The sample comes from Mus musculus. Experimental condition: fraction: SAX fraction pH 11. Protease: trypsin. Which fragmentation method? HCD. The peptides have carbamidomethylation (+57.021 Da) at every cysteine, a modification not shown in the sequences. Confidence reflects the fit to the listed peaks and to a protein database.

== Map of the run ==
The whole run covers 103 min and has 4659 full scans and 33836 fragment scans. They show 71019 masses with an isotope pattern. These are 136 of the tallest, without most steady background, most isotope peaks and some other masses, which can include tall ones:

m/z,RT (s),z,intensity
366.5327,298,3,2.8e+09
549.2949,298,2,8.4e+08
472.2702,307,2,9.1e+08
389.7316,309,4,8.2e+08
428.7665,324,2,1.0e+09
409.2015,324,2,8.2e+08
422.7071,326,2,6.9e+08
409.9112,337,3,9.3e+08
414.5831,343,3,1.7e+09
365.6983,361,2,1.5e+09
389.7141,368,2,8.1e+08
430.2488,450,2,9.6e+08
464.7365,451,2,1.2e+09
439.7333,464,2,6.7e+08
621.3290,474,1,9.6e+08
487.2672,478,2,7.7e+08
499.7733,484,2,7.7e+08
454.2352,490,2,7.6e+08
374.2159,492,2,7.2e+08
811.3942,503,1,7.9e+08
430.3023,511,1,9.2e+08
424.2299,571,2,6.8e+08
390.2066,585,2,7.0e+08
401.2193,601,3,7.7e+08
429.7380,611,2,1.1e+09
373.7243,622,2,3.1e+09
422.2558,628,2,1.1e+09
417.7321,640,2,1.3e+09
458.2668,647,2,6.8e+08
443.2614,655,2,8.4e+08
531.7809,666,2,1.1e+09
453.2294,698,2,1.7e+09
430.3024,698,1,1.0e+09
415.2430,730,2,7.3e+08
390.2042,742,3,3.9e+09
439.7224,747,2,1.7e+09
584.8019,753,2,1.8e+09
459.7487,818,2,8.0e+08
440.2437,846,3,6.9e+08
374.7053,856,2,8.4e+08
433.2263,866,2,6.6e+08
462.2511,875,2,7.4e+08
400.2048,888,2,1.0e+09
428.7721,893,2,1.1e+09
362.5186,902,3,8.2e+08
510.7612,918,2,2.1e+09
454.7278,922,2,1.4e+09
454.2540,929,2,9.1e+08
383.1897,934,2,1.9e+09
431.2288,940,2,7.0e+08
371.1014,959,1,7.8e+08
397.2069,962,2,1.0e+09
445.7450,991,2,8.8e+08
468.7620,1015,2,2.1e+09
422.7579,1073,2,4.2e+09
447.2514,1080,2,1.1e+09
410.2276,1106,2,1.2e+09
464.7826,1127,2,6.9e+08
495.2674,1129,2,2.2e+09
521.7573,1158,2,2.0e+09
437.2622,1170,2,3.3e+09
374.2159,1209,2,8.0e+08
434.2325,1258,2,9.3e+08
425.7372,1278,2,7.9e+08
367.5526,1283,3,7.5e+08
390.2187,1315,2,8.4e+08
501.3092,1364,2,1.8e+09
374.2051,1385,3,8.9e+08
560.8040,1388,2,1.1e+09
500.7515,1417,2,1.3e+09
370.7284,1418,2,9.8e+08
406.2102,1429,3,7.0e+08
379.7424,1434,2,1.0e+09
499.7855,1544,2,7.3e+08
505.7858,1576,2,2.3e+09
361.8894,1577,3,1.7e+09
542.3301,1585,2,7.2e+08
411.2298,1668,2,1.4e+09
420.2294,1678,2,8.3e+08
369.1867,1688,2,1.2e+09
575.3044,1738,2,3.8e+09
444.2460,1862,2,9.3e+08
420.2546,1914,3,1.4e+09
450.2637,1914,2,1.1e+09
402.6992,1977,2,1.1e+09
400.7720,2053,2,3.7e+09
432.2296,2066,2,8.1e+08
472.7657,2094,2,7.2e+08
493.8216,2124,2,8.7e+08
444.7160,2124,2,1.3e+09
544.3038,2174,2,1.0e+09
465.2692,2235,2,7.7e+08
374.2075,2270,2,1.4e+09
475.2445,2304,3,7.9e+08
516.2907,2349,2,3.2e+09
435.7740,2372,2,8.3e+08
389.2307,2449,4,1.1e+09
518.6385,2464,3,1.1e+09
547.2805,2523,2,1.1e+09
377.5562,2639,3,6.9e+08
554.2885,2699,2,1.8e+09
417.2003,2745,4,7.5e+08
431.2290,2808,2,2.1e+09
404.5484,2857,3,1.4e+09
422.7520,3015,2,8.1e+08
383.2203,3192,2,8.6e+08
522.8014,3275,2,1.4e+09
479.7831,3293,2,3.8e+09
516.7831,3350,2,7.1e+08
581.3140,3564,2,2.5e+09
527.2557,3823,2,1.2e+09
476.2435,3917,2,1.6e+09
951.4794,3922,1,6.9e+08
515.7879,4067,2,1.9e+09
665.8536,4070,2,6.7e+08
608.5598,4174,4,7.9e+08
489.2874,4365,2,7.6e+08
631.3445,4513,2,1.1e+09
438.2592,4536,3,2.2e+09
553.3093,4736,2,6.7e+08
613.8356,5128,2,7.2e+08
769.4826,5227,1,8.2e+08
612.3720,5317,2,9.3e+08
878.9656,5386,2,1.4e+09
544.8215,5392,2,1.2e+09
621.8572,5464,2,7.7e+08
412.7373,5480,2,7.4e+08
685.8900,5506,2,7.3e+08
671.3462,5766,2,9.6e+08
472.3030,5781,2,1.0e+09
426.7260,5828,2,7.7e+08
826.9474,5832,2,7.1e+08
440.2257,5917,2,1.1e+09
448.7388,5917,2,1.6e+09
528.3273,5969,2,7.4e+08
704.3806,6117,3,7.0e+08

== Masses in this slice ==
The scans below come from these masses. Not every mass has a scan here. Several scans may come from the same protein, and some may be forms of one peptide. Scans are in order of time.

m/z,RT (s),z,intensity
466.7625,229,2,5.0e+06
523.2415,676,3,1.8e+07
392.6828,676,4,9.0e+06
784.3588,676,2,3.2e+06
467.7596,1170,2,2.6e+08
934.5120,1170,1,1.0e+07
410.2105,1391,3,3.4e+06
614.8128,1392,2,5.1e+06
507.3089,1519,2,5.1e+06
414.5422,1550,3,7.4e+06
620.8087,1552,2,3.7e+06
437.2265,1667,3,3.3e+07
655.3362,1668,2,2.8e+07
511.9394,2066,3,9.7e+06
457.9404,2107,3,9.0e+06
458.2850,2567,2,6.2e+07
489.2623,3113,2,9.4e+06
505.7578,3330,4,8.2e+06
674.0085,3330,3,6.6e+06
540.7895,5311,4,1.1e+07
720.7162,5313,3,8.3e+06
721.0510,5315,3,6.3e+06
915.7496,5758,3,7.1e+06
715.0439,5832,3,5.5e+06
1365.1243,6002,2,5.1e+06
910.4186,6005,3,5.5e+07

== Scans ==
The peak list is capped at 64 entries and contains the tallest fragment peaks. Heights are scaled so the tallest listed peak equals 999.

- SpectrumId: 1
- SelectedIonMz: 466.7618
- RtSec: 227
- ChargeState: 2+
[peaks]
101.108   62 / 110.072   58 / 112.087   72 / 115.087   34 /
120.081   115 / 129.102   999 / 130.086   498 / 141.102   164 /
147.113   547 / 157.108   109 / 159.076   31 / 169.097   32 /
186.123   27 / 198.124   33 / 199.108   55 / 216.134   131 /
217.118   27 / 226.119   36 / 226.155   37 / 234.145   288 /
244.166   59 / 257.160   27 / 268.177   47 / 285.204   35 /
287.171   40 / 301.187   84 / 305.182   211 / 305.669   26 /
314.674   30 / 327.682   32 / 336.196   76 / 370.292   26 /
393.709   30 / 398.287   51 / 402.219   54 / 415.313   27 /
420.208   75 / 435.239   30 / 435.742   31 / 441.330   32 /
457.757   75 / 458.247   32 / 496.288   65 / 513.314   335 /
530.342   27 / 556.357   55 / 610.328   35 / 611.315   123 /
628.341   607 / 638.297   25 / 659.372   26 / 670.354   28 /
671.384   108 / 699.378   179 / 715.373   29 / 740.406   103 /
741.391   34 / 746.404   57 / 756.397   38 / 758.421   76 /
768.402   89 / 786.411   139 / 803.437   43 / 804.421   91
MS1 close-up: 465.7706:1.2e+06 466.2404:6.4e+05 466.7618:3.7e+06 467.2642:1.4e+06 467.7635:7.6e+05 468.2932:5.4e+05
Labelled peaks: 129.102 -> y1-H2O, 628.341 -> b5, 147.113 -> y1, 130.086 -> y1-NH3, 513.314 -> b4, 234.145 -> y2, 305.182 -> y3, 699.378 -> b6, 786.411 -> b7, 216.134 -> y2-H2O, 611.315 -> b5-NH3, 671.384 -> a6, 768.402 -> b7-H2O, 758.421 -> a7, 457.757 -> precursor-H2O++, 420.208 -> y4, 112.087 -> imm R-NH3, 496.288 -> b4-NH3, 101.108 -> imm K, 398.287 -> b3, 268.177 -> b2-NH3, 287.171 -> y3-H2O, 610.328 -> b5-H2O, 285.204 -> b2, 458.247 -> precursor-NH3++, 159.076 -> int(AS), 393.709 -> b7++, 314.674 -> b5++, 257.160 -> b4++, 217.118 -> y2-NH3, 370.292 -> a3, 305.669 -> b5-H2O++
Proposed sequence: RKLDDASK
Chance of being right: 99%
Runners-up: none

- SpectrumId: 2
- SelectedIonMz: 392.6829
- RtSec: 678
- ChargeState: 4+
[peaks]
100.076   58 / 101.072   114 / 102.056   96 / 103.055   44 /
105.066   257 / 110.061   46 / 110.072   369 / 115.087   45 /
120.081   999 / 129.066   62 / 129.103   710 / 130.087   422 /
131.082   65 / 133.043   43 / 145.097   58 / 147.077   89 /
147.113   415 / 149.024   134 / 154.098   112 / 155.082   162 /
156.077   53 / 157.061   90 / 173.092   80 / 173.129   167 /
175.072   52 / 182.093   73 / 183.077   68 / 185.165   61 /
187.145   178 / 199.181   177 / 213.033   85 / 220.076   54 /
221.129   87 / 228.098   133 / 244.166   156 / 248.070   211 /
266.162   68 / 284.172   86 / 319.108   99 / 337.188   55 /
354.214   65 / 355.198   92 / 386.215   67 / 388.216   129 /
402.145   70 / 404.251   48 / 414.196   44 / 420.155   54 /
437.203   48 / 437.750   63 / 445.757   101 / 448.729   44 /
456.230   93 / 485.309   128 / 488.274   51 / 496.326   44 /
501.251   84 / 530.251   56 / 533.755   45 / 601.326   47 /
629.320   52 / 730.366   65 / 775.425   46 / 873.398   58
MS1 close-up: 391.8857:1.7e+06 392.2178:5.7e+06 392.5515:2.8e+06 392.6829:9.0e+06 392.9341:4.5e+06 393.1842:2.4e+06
Labelled peaks: 120.081 -> imm F, 129.103 -> y1-H2O, 130.087 -> y1-NH3, 147.113 -> y1, 110.072 -> imm H, 248.070 -> b2, 319.108 -> b3, 284.172 -> y2, 501.251 -> y8++, 402.145 -> b4-H2O, 266.162 -> y2-H2O, 220.076 -> a2, 420.155 -> b4, 448.729 -> y7-H2O++, 133.043 -> imm C(cam)
Proposed sequence: SCATFSSSHRYHK
Chance of being right: 99%
Runners-up: none

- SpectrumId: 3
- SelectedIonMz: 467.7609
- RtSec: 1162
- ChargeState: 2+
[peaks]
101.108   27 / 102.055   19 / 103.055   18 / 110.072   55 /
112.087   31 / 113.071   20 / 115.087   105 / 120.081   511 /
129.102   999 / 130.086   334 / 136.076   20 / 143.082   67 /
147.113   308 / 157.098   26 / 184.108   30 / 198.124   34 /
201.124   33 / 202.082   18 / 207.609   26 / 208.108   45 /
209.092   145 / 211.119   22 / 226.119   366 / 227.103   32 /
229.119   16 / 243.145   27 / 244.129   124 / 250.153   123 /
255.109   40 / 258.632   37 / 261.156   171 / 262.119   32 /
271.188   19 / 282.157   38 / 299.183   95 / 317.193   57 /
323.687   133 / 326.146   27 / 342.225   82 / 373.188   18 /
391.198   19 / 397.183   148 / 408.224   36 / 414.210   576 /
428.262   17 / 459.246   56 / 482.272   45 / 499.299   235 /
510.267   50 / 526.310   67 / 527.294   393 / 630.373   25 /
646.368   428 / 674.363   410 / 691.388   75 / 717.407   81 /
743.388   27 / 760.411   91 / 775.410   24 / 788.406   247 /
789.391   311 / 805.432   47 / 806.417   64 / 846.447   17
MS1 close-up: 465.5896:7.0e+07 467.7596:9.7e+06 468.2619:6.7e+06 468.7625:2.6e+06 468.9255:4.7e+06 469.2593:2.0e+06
Labelled peaks: 129.102 -> y1-H2O, 414.210 -> b4, 120.081 -> imm F, 646.368 -> a6, 674.363 -> b6, 527.294 -> b5, 130.086 -> y1-NH3, 147.113 -> y1, 788.406 -> b7, 499.299 -> a5, 261.156 -> y2, 397.183 -> b4-NH3, 244.129 -> y2-NH3, 115.087 -> a2, 299.183 -> b3, 760.411 -> a7, 143.082 -> b2, 459.246 -> precursor-NH3++, 510.267 -> b5-NH3, 282.157 -> b3-NH3, 408.224 -> y3, 201.124 -> int(DI-CO), 262.119 -> int(FN), 112.087 -> imm R-NH3, 101.108 -> imm K, 243.145 -> y2-H2O, 207.609 -> b4++, 775.410 -> y6-NH3, 391.198 -> y3-NH3, 271.188 -> a3, 846.447 -> y7-NH3, 229.119 -> int(DI)
Proposed sequence: AARDIFNK
Chance of being right: 99%
Runners-up: none

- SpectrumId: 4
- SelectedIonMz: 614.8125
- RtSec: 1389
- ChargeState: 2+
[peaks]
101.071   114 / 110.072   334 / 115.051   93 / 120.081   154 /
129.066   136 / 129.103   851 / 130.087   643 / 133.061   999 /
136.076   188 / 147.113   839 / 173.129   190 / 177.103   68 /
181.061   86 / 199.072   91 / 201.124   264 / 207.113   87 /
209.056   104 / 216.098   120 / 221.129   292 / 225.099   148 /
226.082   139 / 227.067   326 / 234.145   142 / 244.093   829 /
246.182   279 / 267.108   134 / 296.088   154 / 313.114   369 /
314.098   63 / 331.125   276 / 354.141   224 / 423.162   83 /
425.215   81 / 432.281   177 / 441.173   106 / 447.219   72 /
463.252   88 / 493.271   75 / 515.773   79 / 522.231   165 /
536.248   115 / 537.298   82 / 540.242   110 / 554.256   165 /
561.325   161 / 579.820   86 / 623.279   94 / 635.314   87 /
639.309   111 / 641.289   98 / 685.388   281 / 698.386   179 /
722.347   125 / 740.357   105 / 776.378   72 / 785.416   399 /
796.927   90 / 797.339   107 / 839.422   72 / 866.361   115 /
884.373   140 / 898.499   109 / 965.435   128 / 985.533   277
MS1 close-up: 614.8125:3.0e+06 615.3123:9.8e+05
Labelled peaks: 129.103 -> y1-H2O, 147.113 -> y1, 244.093 -> b2, 130.087 -> y1-NH3, 785.416 -> y7, 313.114 -> b3-H2O, 110.072 -> imm H, 227.067 -> b2-NH3, 246.182 -> y2, 985.533 -> y9, 331.125 -> b3, 201.124 -> int(SL), 354.141 -> int(SHE), 173.129 -> int(SL-CO), 698.386 -> y6, 432.281 -> y4, 561.325 -> y5, 225.099 -> int(SH), 884.373 -> b8, 226.082 -> b2-H2O, 267.108 -> int(HE), 965.435 -> b9-H2O, 216.098 -> a2, 866.361 -> b8-H2O, 101.071 -> imm Q, 898.499 -> y8, 797.339 -> b7, 441.173 -> int(SHES), 425.215 -> int(SLSH), 493.271 -> y9++, 314.098 -> b3-NH3
Proposed sequence: DQSLSHESVVK
Chance of being right: 99%
Runners-up: none

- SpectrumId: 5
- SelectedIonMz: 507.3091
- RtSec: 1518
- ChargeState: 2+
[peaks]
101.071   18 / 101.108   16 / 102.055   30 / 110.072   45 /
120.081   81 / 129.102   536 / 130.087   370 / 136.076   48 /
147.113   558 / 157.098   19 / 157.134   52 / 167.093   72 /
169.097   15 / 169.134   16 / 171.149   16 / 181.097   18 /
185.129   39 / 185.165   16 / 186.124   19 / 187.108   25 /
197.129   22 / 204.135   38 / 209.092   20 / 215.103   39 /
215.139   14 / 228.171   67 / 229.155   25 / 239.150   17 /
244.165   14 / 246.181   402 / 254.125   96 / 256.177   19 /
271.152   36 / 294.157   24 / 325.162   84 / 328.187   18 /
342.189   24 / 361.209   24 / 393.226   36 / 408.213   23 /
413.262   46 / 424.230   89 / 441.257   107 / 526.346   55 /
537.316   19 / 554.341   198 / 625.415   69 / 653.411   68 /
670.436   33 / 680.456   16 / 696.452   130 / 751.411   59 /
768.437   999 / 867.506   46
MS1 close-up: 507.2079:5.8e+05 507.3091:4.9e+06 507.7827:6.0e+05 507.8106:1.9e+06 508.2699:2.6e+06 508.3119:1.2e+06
Labelled peaks: 768.437 -> b7, 147.113 -> y1, 129.102 -> y1-H2O, 246.181 -> y2, 130.087 -> y1-NH3, 554.341 -> b5, 441.257 -> b4, 254.125 -> b2-NH3, 424.230 -> b4-NH3, 325.162 -> b3-NH3, 625.415 -> a6, 653.411 -> b6, 228.171 -> y2-H2O, 751.411 -> b7-NH3, 526.346 -> a5, 867.506 -> b8, 413.262 -> a4, 215.103 -> int(VD), 271.152 -> b2, 187.108 -> int(VD-CO), 229.155 -> y2-NH3, 342.189 -> b3, 361.209 -> y3, 537.316 -> b5-NH3, 328.187 -> int(IVD), 101.108 -> imm K
Proposed sequence: NRAVIVDVK
Chance of being right: 99%
Runners-up: none

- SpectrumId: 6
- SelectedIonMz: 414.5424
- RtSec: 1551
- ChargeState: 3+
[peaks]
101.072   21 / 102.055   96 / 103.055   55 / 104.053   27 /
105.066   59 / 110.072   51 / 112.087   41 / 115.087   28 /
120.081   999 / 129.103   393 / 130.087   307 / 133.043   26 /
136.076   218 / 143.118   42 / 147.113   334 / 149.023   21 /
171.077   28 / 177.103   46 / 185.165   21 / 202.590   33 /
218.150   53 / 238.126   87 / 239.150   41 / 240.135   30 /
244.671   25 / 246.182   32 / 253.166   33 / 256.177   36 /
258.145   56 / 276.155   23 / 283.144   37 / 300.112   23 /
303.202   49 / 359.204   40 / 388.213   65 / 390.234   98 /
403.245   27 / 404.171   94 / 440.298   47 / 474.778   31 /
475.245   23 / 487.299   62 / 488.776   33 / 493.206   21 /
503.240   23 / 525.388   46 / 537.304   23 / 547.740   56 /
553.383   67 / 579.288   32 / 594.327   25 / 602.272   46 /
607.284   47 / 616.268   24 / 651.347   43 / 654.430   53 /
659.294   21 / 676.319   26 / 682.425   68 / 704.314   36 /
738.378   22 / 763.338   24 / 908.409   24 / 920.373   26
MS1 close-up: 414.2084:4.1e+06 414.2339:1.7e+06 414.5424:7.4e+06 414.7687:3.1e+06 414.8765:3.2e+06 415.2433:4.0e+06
Labelled peaks: 120.081 -> imm F, 129.103 -> y1-H2O, 147.113 -> y1, 130.087 -> y1-NH3, 390.234 -> y4, 404.171 -> b3, 303.202 -> y3, 651.347 -> y7, 112.087 -> imm R-NH3, 256.177 -> int(RV), 704.314 -> b7, 202.590 -> b3++, 246.182 -> y2, 676.319 -> a7, 133.043 -> imm C(cam), 594.327 -> y6, 537.304 -> y5, 503.240 -> b4, 475.245 -> a4, 738.378 -> y8
Proposed sequence: SCRVSGGFSGVK picked at isotope +1
Chance of being right: 99%
Runners-up: none

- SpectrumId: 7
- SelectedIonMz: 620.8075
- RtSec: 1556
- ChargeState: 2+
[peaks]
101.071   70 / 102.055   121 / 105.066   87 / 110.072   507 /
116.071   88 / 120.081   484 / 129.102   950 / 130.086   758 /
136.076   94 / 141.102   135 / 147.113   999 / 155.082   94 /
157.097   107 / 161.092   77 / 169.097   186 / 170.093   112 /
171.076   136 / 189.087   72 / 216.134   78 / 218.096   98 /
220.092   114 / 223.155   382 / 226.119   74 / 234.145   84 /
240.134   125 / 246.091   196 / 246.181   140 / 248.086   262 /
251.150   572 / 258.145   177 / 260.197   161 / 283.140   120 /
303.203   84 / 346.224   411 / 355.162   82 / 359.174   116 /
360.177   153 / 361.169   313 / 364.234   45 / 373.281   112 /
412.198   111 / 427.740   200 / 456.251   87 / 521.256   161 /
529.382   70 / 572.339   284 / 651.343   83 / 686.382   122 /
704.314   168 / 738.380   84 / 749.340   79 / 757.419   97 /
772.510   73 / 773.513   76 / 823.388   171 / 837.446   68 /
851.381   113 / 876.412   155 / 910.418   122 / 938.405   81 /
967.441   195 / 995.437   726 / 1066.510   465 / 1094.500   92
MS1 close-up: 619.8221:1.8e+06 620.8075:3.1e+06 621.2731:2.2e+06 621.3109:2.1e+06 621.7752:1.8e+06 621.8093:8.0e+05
Labelled peaks: 147.113 -> y1, 129.102 -> y1-H2O, 130.086 -> y1-NH3, 995.437 -> b10, 120.081 -> imm F, 1066.510 -> a11, 967.441 -> a10, 823.388 -> a8, 704.314 -> b7, 246.181 -> y2, 910.418 -> a9, 851.381 -> b8, 1094.500 -> b11, 303.203 -> y3, 738.380 -> y8, 651.343 -> y7, 938.405 -> b9, 837.446 -> y9
Proposed sequence: SCRVSGGFSGVK
Chance of being right: 99%
Runners-up: none

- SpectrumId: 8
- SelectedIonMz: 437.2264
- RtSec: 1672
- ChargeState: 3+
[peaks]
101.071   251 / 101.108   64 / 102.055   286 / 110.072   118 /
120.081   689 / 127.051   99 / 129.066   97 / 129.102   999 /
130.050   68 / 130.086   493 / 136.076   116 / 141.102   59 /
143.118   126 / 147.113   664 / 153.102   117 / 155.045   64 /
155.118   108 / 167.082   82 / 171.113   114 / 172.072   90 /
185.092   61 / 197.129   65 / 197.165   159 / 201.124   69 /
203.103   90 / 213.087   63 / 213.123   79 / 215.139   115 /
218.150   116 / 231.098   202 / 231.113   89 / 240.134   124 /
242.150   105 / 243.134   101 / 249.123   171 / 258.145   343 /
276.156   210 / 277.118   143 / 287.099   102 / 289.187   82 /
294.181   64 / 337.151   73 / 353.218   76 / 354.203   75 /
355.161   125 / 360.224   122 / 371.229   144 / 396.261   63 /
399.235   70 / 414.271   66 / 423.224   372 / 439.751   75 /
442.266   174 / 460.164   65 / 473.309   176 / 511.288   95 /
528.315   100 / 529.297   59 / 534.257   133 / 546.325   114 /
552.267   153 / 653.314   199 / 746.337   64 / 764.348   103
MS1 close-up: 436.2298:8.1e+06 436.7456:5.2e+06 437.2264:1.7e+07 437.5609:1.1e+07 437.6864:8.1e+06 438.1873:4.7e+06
Labelled peaks: 129.102 -> y1-H2O, 120.081 -> imm F, 147.113 -> y1, 130.086 -> y1-NH3, 423.224 -> y3, 258.145 -> y2-H2O, 102.055 -> imm E, 101.071 -> imm Q, 276.156 -> y2, 231.098 -> int(TE), 653.314 -> y5, 442.266 -> b4, 249.123 -> int(EF-CO), 552.267 -> y4, 371.229 -> b3, 277.118 -> int(EF), 534.257 -> y4-H2O, 215.139 -> int(IE-CO), 764.348 -> y6-NH3, 243.134 -> int(IE), 511.288 -> b5-H2O, 203.103 -> int(TE-CO), 213.123 -> b4-NH3++, 353.218 -> b3-H2O, 354.203 -> b3-NH3, 414.271 -> a4, 101.108 -> a1, 213.087 -> int(TE-H2O), 529.297 -> b5
Proposed sequence: KIEASQTEFEK
Chance of being right: 99%
Runners-up: none
Likely interfering peptide: GNDIIAAAK [z=2] - 172.072 -> b2, 218.150 -> y2, 287.099 -> b3, 289.187 -> y3, 360.224 -> y4, 473.309 -> y5

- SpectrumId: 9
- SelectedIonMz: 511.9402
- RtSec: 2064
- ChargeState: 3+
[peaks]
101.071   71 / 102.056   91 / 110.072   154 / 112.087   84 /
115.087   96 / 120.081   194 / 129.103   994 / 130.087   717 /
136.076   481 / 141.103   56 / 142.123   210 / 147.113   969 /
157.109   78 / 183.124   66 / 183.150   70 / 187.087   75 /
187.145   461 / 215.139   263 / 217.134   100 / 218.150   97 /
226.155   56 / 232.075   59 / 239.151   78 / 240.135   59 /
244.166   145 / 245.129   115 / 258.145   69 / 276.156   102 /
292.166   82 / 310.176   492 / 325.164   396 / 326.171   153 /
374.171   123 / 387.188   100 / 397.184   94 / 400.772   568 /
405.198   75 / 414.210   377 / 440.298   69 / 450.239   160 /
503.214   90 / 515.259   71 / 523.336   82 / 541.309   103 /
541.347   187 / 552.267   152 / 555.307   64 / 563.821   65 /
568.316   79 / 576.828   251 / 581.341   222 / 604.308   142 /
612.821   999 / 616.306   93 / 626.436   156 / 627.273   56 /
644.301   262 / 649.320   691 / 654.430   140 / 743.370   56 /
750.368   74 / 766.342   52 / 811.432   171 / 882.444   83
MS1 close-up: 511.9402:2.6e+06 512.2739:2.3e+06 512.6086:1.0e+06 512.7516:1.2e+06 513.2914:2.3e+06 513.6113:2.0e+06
Labelled peaks: 612.821 -> b11++, 129.103 -> y1-H2O, 147.113 -> y1, 130.087 -> y1-NH3, 310.176 -> y2, 136.076 -> imm Y, 414.210 -> b4, 644.301 -> b6, 450.239 -> b8++, 326.171 -> int(PLD), 604.308 -> b11-NH3++, 397.184 -> b4-NH3, 616.306 -> a6, 102.056 -> imm E, 112.087 -> imm R-NH3, 882.444 -> b8-NH3, 292.166 -> y2-H2O, 515.259 -> b5, 555.307 -> b10++, 627.273 -> b6-NH3, 743.370 -> b7
Proposed sequence: RAADTEVRPLDYK
Chance of being right: 99%
Runners-up: none

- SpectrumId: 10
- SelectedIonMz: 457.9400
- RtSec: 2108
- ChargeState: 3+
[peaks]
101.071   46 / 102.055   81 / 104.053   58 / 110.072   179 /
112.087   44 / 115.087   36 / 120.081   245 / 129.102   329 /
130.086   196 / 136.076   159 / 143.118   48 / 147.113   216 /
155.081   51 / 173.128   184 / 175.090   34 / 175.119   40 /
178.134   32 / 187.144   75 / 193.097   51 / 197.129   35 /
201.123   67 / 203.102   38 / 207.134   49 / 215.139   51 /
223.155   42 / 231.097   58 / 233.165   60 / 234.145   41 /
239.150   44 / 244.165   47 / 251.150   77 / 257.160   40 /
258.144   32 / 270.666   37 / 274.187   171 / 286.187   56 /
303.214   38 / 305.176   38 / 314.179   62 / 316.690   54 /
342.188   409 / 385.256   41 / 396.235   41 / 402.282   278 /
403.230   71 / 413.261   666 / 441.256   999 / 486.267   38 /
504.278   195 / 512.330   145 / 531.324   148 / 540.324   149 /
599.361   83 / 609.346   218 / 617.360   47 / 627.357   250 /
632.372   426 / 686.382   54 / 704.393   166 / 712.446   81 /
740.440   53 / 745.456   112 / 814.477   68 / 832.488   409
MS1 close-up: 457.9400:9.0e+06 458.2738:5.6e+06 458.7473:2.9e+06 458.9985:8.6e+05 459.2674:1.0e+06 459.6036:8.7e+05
Labelled peaks: 441.256 -> b4, 413.261 -> a4, 632.372 -> y5, 342.188 -> b3, 832.488 -> y7, 129.102 -> y1-H2O, 402.282 -> y3, 627.357 -> b6, 609.346 -> b6-H2O, 147.113 -> y1, 130.086 -> y1-NH3, 173.128 -> int(SL-CO), 540.324 -> b5, 531.324 -> y4, 512.330 -> a5, 745.456 -> y6, 599.361 -> a6, 102.055 -> imm E, 712.446 -> a7, 187.144 -> int(LT-CO), 814.477 -> y7-H2O, 201.123 -> int(SL), 314.179 -> b6++, 231.097 -> int(TE), 286.187 -> y2-NH3, 316.690 -> y5++, 740.440 -> b7, 215.139 -> int(LT), 112.087 -> imm R-NH3, 385.256 -> y3-NH3, 257.160 -> y4-H2O++, 203.102 -> int(TE-CO), 486.267 -> int(TEVR), 303.214 -> y2, 305.176 -> b6-H2O++, 270.666 -> b5++, 197.129 -> int(LT-H2O)
Proposed sequence: RANVVSLTEVRK
Chance of being right: 99%
Runners-up: none

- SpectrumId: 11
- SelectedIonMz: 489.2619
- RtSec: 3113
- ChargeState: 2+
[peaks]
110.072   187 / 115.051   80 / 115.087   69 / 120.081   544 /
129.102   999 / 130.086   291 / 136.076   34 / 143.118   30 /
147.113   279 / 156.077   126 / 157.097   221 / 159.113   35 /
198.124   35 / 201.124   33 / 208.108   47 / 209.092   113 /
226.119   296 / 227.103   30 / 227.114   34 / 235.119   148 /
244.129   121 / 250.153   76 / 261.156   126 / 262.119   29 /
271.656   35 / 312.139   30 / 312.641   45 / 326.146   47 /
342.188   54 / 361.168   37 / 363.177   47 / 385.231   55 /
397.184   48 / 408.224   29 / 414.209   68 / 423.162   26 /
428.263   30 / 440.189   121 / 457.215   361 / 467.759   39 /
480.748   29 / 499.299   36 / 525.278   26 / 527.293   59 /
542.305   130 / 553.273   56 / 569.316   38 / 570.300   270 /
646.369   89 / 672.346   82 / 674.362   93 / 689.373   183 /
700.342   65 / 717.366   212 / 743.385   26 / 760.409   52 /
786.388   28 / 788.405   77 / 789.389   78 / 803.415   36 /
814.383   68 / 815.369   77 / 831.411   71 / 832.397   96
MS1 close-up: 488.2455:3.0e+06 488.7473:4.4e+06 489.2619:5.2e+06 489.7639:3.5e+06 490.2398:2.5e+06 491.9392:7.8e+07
Against scan 3, the neutral mass is about 43.00 Da heavier. Recurring here: that scan's y1, y2 and y3. Moved by the same mass: scan 3's b3 to 342.188, b4 to 457.215, b5 to 570.300, b6 to 717.366, b7 to 831.411.
Labelled peaks: 129.102 -> y1-H2O, 120.081 -> imm F, 457.215 -> b4, 130.086 -> y1-NH3, 147.113 -> y1, 570.300 -> b5, 717.366 -> b6, 689.373 -> a6, 542.305 -> a5, 261.156 -> y2, 440.189 -> b4-NH3, 244.129 -> y2-NH3, 115.051 -> b1, 831.411 -> b7, 814.383 -> b7-NH3, 700.342 -> b6-NH3, 553.273 -> b5-NH3, 342.188 -> b3, 803.415 -> a7, 480.748 -> precursor-NH3++, 408.224 -> y3
Proposed sequence: [+43.0058]-AARDIFNK
Chance of being right: 90%
Runners-up: none

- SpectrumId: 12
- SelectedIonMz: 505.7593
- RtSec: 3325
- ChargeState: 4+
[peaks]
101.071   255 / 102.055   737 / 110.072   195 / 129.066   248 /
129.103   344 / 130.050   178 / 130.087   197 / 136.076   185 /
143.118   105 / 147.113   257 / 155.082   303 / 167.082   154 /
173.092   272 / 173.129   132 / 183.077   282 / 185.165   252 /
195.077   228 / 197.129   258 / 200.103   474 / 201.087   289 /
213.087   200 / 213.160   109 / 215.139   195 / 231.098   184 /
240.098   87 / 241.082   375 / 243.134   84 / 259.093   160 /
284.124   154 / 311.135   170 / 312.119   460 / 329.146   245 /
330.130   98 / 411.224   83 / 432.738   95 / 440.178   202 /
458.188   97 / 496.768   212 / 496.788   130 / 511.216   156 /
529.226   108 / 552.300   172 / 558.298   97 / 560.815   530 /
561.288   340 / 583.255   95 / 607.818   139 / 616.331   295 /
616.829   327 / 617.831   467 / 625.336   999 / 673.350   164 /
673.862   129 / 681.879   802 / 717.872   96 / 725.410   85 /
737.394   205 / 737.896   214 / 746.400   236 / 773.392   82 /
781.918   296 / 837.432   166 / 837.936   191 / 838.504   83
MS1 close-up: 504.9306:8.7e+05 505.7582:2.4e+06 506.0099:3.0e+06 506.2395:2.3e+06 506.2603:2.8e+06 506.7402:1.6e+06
Labelled peaks: 625.336 -> y9++, 681.879 -> y10++, 102.055 -> a1, 560.815 -> y8++, 200.103 -> int(AQ), 312.119 -> b3-H2O, 241.082 -> b2-H2O, 129.103 -> y1-H2O, 616.829 -> y9-NH3++, 781.918 -> y12++, 616.331 -> y9-H2O++, 201.087 -> int(EA), 183.077 -> int(EA-H2O), 173.092 -> int(EA-CO), 147.113 -> y1, 101.071 -> imm Q, 329.146 -> int(EAQ), 746.400 -> y11++, 737.896 -> y11-H2O++ isotope, 737.394 -> y11-H2O++, 440.178 -> b4-H2O, 130.087 -> y1-NH3, 215.139 -> int(EI-CO), 837.936 -> y13-NH3++ isotope, 136.076 -> imm Y, 231.098 -> a2, 552.300 -> y8-NH3++, 311.135 -> int(EAQ-H2O), 837.432 -> y13-NH3++, 259.093 -> b2, 511.216 -> b5-H2O, 496.788 -> y7++, 529.226 -> b5, 330.130 -> b3, 458.188 -> b4, 243.134 -> int(EI)
Proposed sequence: EEAQAEIEQYRLQREK
Chance of being right: 99%
Runners-up: none

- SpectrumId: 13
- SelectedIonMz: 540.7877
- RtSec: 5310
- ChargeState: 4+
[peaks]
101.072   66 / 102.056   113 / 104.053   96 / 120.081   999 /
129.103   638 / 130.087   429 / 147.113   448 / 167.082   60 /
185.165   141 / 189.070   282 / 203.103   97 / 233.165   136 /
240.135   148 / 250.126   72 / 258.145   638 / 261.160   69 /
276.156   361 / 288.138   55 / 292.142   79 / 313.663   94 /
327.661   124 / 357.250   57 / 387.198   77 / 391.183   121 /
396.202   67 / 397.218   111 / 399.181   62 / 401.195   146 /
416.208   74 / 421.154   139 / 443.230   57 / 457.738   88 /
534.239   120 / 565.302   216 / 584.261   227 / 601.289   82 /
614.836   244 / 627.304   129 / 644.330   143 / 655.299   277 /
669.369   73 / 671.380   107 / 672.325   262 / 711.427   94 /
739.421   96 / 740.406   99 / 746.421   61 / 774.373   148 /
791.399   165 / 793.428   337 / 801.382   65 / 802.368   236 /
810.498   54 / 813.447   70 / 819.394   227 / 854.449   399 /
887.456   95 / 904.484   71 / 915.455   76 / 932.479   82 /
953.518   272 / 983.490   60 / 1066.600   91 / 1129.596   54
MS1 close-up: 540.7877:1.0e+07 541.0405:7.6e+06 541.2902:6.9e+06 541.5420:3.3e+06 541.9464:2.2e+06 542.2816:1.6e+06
Labelled peaks: 120.081 -> imm F, 129.103 -> y1-H2O, 258.145 -> y2-H2O, 147.113 -> y1, 130.087 -> y1-NH3, 276.156 -> y2, 655.299 -> b6-NH3, 672.325 -> b6, 614.836 -> y12++, 802.368 -> b7-NH3, 584.261 -> b5-NH3, 819.394 -> b7, 565.302 -> y11++, 791.399 -> a7, 401.195 -> b7-H2O++, 644.330 -> b12++, 233.165 -> int(FL-CO), 327.661 -> b6-H2O++, 391.183 -> y3, 102.056 -> imm E, 671.380 -> y13++, 104.053 -> imm M, 457.738 -> b8-H2O++, 601.289 -> b5, 932.479 -> b8, 292.142 -> b5-H2O++, 915.455 -> b8-NH3, 416.208 -> b3, 904.484 -> a8, 261.160 -> int(FL), 101.072 -> a1, 801.382 -> b7-H2O, 399.181 -> b3-NH3, 1129.596 -> y11
Proposed sequence: QMRQGAFLVNAARGGLVDEK
Chance of being right: 99%
Runners-up: none

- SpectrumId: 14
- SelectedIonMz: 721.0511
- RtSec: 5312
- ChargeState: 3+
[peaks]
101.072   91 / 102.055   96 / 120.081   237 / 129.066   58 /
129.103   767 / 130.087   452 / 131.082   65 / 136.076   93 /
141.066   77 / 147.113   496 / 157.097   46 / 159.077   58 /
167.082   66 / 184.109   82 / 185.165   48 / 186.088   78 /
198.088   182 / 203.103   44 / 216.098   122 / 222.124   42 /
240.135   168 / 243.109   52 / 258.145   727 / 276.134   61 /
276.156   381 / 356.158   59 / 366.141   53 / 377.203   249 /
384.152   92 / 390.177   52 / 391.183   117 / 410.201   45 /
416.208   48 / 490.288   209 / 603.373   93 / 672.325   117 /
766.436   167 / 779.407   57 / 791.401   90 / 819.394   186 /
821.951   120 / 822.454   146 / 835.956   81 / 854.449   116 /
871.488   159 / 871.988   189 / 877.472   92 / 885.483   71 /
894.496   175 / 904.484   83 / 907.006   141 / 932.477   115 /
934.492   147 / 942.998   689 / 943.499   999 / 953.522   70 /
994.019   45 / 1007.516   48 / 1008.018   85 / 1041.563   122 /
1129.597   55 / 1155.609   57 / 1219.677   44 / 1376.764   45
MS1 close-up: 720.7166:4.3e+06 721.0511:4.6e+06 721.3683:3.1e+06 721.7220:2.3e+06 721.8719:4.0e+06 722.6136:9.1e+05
Labelled peaks: 943.499 -> b18++ isotope, 129.103 -> y1-H2O, 258.145 -> y2-H2O, 942.998 -> b18++, 147.113 -> y1, 130.087 -> y1-NH3, 276.156 -> y2, 120.081 -> imm F, 819.394 -> b7, 934.492 -> b18-NH3++, 391.183 -> y3, 672.325 -> b6, 932.477 -> b8, 102.055 -> imm E, 101.072 -> a1, 791.401 -> a7, 1008.018 -> b19++ isotope, 904.484 -> a8, 835.956 -> b16++, 186.088 -> int(QG), 885.483 -> b17++, 276.134 -> int(GAF), 129.066 -> int(GA), 779.407 -> b15++, 1129.597 -> y11, 1007.516 -> b19++, 416.208 -> b3, 410.201 -> b7++
Proposed sequence: QMRQGAFLVNAARGGLVDEK picked at isotope +1
Chance of being right: 99%
Runners-up: none

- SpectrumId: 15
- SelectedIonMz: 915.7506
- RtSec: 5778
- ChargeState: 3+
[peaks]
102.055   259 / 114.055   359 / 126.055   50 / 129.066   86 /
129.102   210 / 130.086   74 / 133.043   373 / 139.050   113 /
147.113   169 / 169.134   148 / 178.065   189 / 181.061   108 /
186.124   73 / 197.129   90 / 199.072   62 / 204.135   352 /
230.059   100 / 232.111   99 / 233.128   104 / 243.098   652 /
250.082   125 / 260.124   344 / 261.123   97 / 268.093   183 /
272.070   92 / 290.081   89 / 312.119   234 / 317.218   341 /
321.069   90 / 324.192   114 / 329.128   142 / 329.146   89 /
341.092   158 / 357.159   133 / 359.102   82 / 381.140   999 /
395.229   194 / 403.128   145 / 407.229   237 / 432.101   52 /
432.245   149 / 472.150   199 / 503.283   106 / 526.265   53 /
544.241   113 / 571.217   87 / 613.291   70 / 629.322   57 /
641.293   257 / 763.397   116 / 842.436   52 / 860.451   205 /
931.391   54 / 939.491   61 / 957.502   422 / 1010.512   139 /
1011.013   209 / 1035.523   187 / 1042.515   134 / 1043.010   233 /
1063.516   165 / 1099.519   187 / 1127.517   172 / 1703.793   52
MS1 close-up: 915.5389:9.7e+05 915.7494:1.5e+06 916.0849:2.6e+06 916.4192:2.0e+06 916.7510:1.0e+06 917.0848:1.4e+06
Labelled peaks: 243.098 -> b2, 957.502 -> y9, 133.043 -> imm C(cam), 114.055 -> b1, 204.135 -> y2, 317.218 -> y3, 102.055 -> imm E, 641.293 -> int(PPPYAD), 1043.010 -> y18++ isotope, 129.102 -> y1-H2O, 1011.013 -> y18-CH4SO++ isotope, 860.451 -> y8, 147.113 -> y1, 432.245 -> y4, 403.128 -> b3, 1010.512 -> y18-CH4SO++, 1042.515 -> y18++, 357.159 -> int(CVP), 763.397 -> y7, 544.241 -> int(PPYAD), 503.283 -> y5, 130.086 -> y1-NH3, 186.124 -> y2-H2O, 939.491 -> y9-H2O, 526.265 -> int(PPPYA), 842.436 -> y8-H2O
Proposed sequence: [+42.0106]-AECCVPVCPRPM[+15.9949]CIPPPYADLGK
Chance of being right: 99%
Runners-up: none

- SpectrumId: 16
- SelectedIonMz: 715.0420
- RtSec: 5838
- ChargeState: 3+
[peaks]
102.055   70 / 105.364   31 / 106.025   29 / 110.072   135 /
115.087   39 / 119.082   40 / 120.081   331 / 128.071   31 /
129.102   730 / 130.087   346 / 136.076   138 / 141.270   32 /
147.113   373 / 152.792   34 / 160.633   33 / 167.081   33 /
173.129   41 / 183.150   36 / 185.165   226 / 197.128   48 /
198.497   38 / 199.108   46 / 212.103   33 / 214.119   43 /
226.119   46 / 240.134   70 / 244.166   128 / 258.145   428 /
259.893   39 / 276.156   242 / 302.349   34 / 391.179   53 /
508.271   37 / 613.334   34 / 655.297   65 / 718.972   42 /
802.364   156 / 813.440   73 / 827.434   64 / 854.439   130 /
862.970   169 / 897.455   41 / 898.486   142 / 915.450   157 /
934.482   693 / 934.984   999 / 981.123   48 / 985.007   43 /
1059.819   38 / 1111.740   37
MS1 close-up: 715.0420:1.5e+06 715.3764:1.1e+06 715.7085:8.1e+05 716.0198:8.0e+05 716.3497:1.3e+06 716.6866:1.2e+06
Compared with scan 13, this peptide measures about 17.02 Da lighter. Shared peaks include that scan's y1, y2 and y3. Shifted by that mass: that scan's b6 to 655.297, b7 to 802.364, b8 to 915.450.
Labelled peaks: 934.984 -> b18++ isotope, 129.102 -> y1-H2O, 934.482 -> b18++, 258.145 -> y2-H2O, 147.113 -> y1, 130.087 -> y1-NH3, 120.081 -> imm F, 276.156 -> y2, 915.450 -> b8, 802.364 -> b7, 102.055 -> imm E, 655.297 -> b6, 827.434 -> b16++, 391.179 -> y3, 214.119 -> int(VN)
Proposed sequence: [-17.0265]-QMRQGAFLVNAARGGLVDEK
Chance of being right: 90%
Runners-up: none

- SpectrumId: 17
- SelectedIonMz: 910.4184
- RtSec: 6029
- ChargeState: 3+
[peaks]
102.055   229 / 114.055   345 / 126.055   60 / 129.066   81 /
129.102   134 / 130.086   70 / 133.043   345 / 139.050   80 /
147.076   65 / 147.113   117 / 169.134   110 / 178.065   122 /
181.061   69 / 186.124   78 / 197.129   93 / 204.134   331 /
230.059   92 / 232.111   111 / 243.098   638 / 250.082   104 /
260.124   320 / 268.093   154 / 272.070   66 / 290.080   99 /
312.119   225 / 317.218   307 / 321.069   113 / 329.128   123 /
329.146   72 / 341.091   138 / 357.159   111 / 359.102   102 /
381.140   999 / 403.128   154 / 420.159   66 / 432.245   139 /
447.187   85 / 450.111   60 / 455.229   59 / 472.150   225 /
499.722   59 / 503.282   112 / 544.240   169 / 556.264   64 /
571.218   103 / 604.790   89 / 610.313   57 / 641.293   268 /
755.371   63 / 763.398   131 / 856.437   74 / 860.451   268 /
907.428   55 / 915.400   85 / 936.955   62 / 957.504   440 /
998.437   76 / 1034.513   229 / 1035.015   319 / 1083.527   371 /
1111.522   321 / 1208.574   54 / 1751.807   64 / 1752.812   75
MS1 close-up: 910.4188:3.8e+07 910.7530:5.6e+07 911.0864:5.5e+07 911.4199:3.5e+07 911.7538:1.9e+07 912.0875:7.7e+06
Compared with scan 15, the neutral mass is about 16.00 Da lighter. The peaks in common include that scan's y1, y2, y3, y4, y5, y7, y8 and y9. Moved by the same mass, divided by the ion's charge: scan 15's y18++ to 1034.513.
Labelled peaks: 243.098 -> b2, 957.504 -> y9, 133.043 -> imm C(cam), 114.055 -> b1, 204.134 -> y2, 1035.015 -> y18++ isotope, 317.218 -> y3, 641.293 -> int(PPPYAD), 860.451 -> y8, 1034.513 -> y18++, 102.055 -> imm E, 544.240 -> int(PPYAD), 403.128 -> b3, 432.245 -> y4, 129.102 -> y1-H2O, 763.398 -> y7, 147.113 -> y1, 503.282 -> y5, 357.159 -> int(CVP), 447.187 -> int(PYAD), 186.124 -> y2-H2O, 856.437 -> y15++, 130.086 -> y1-NH3, 755.371 -> int(PRPMCI), 450.111 -> int(ECC), 455.229 -> int(PPPY), 610.313 -> int(PVCPR)
Proposed sequence: [+42.0106]-AECCVPVCPRPMCIPPPYADLGK
Chance of being right: 99%
Runners-up: none

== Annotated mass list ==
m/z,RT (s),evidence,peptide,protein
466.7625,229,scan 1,RKLDDASK,Sec31a
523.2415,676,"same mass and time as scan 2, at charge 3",SCATFSSSHRYHK,Sec31a
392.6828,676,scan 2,SCATFSSSHRYHK,Sec31a
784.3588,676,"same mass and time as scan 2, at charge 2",SCATFSSSHRYHK,Sec31a
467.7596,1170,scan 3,AARDIFNK,Vdac2
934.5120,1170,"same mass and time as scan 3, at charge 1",AARDIFNK,Vdac2
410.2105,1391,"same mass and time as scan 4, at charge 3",DQSLSHESVVK,Zzef1
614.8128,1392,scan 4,DQSLSHESVVK,Zzef1
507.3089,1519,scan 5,NRAVIVDVK,Zzef1
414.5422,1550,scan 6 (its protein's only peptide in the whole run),SCRVSGGFSGVK picked at isotope +1,Man1a2 (rests on one peptide)
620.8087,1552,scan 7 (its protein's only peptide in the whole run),SCRVSGGFSGVK,Man1a2 (rests on one peptide)
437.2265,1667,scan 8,KIEASQTEFEK,Sec31a
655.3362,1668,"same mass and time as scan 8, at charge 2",KIEASQTEFEK,Sec31a
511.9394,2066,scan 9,RAADTEVRPLDYK,Zzef1
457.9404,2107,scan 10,RANVVSLTEVRK,Dnttip2
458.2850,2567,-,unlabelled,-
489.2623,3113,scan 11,[+43.0058]-AARDIFNK,Vdac2
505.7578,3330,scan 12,EEAQAEIEQYRLQREK,Atp6v1g1
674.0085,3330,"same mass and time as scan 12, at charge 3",EEAQAEIEQYRLQREK,Atp6v1g1
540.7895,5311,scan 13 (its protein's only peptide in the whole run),QMRQGAFLVNAARGGLVDEK,Ctbp2 (rests on one peptide)
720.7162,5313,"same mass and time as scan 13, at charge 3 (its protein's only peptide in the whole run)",QMRQGAFLVNAARGGLVDEK,Ctbp2 (rests on one peptide)
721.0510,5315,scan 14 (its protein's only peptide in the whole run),QMRQGAFLVNAARGGLVDEK picked at isotope +1,Ctbp2 (rests on one peptide)
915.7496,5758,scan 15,[+42.0106]-AECCVPVCPRPM[+15.9949]CIPPPYADLGK,Vdac2
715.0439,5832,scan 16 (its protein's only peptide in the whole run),[-17.0265]-QMRQGAFLVNAARGGLVDEK,Ctbp2 (rests on one peptide)
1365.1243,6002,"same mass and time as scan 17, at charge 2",[+42.0106]-AECCVPVCPRPMCIPPPYADLGK,Vdac2
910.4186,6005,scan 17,[+42.0106]-AECCVPVCPRPMCIPPPYADLGK,Vdac2

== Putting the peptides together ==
- Scans 1, 2 and 8: 3 peptides of Protein transport protein Sec31A (Sec31a, Q3UPL0). These scans cover residues 59-71, 460-470 and 1151-1158 of its 1230 residues.
- Scans 3, 11, 15 and 17: 2 peptides of Non-selective voltage-gated ion channel VDAC2 (Vdac2, Q60930). These scans cover residues 2-32 of its 295 residues.
- Scans 4, 5 and 9: 3 peptides of Zinc finger ZZ-type and EF-hand domain-containing protein 1 (Zzef1, Q5SSH7). These scans cover residues 1564-1574, 2000-2012 and 2246-2254 of its 2924 residues.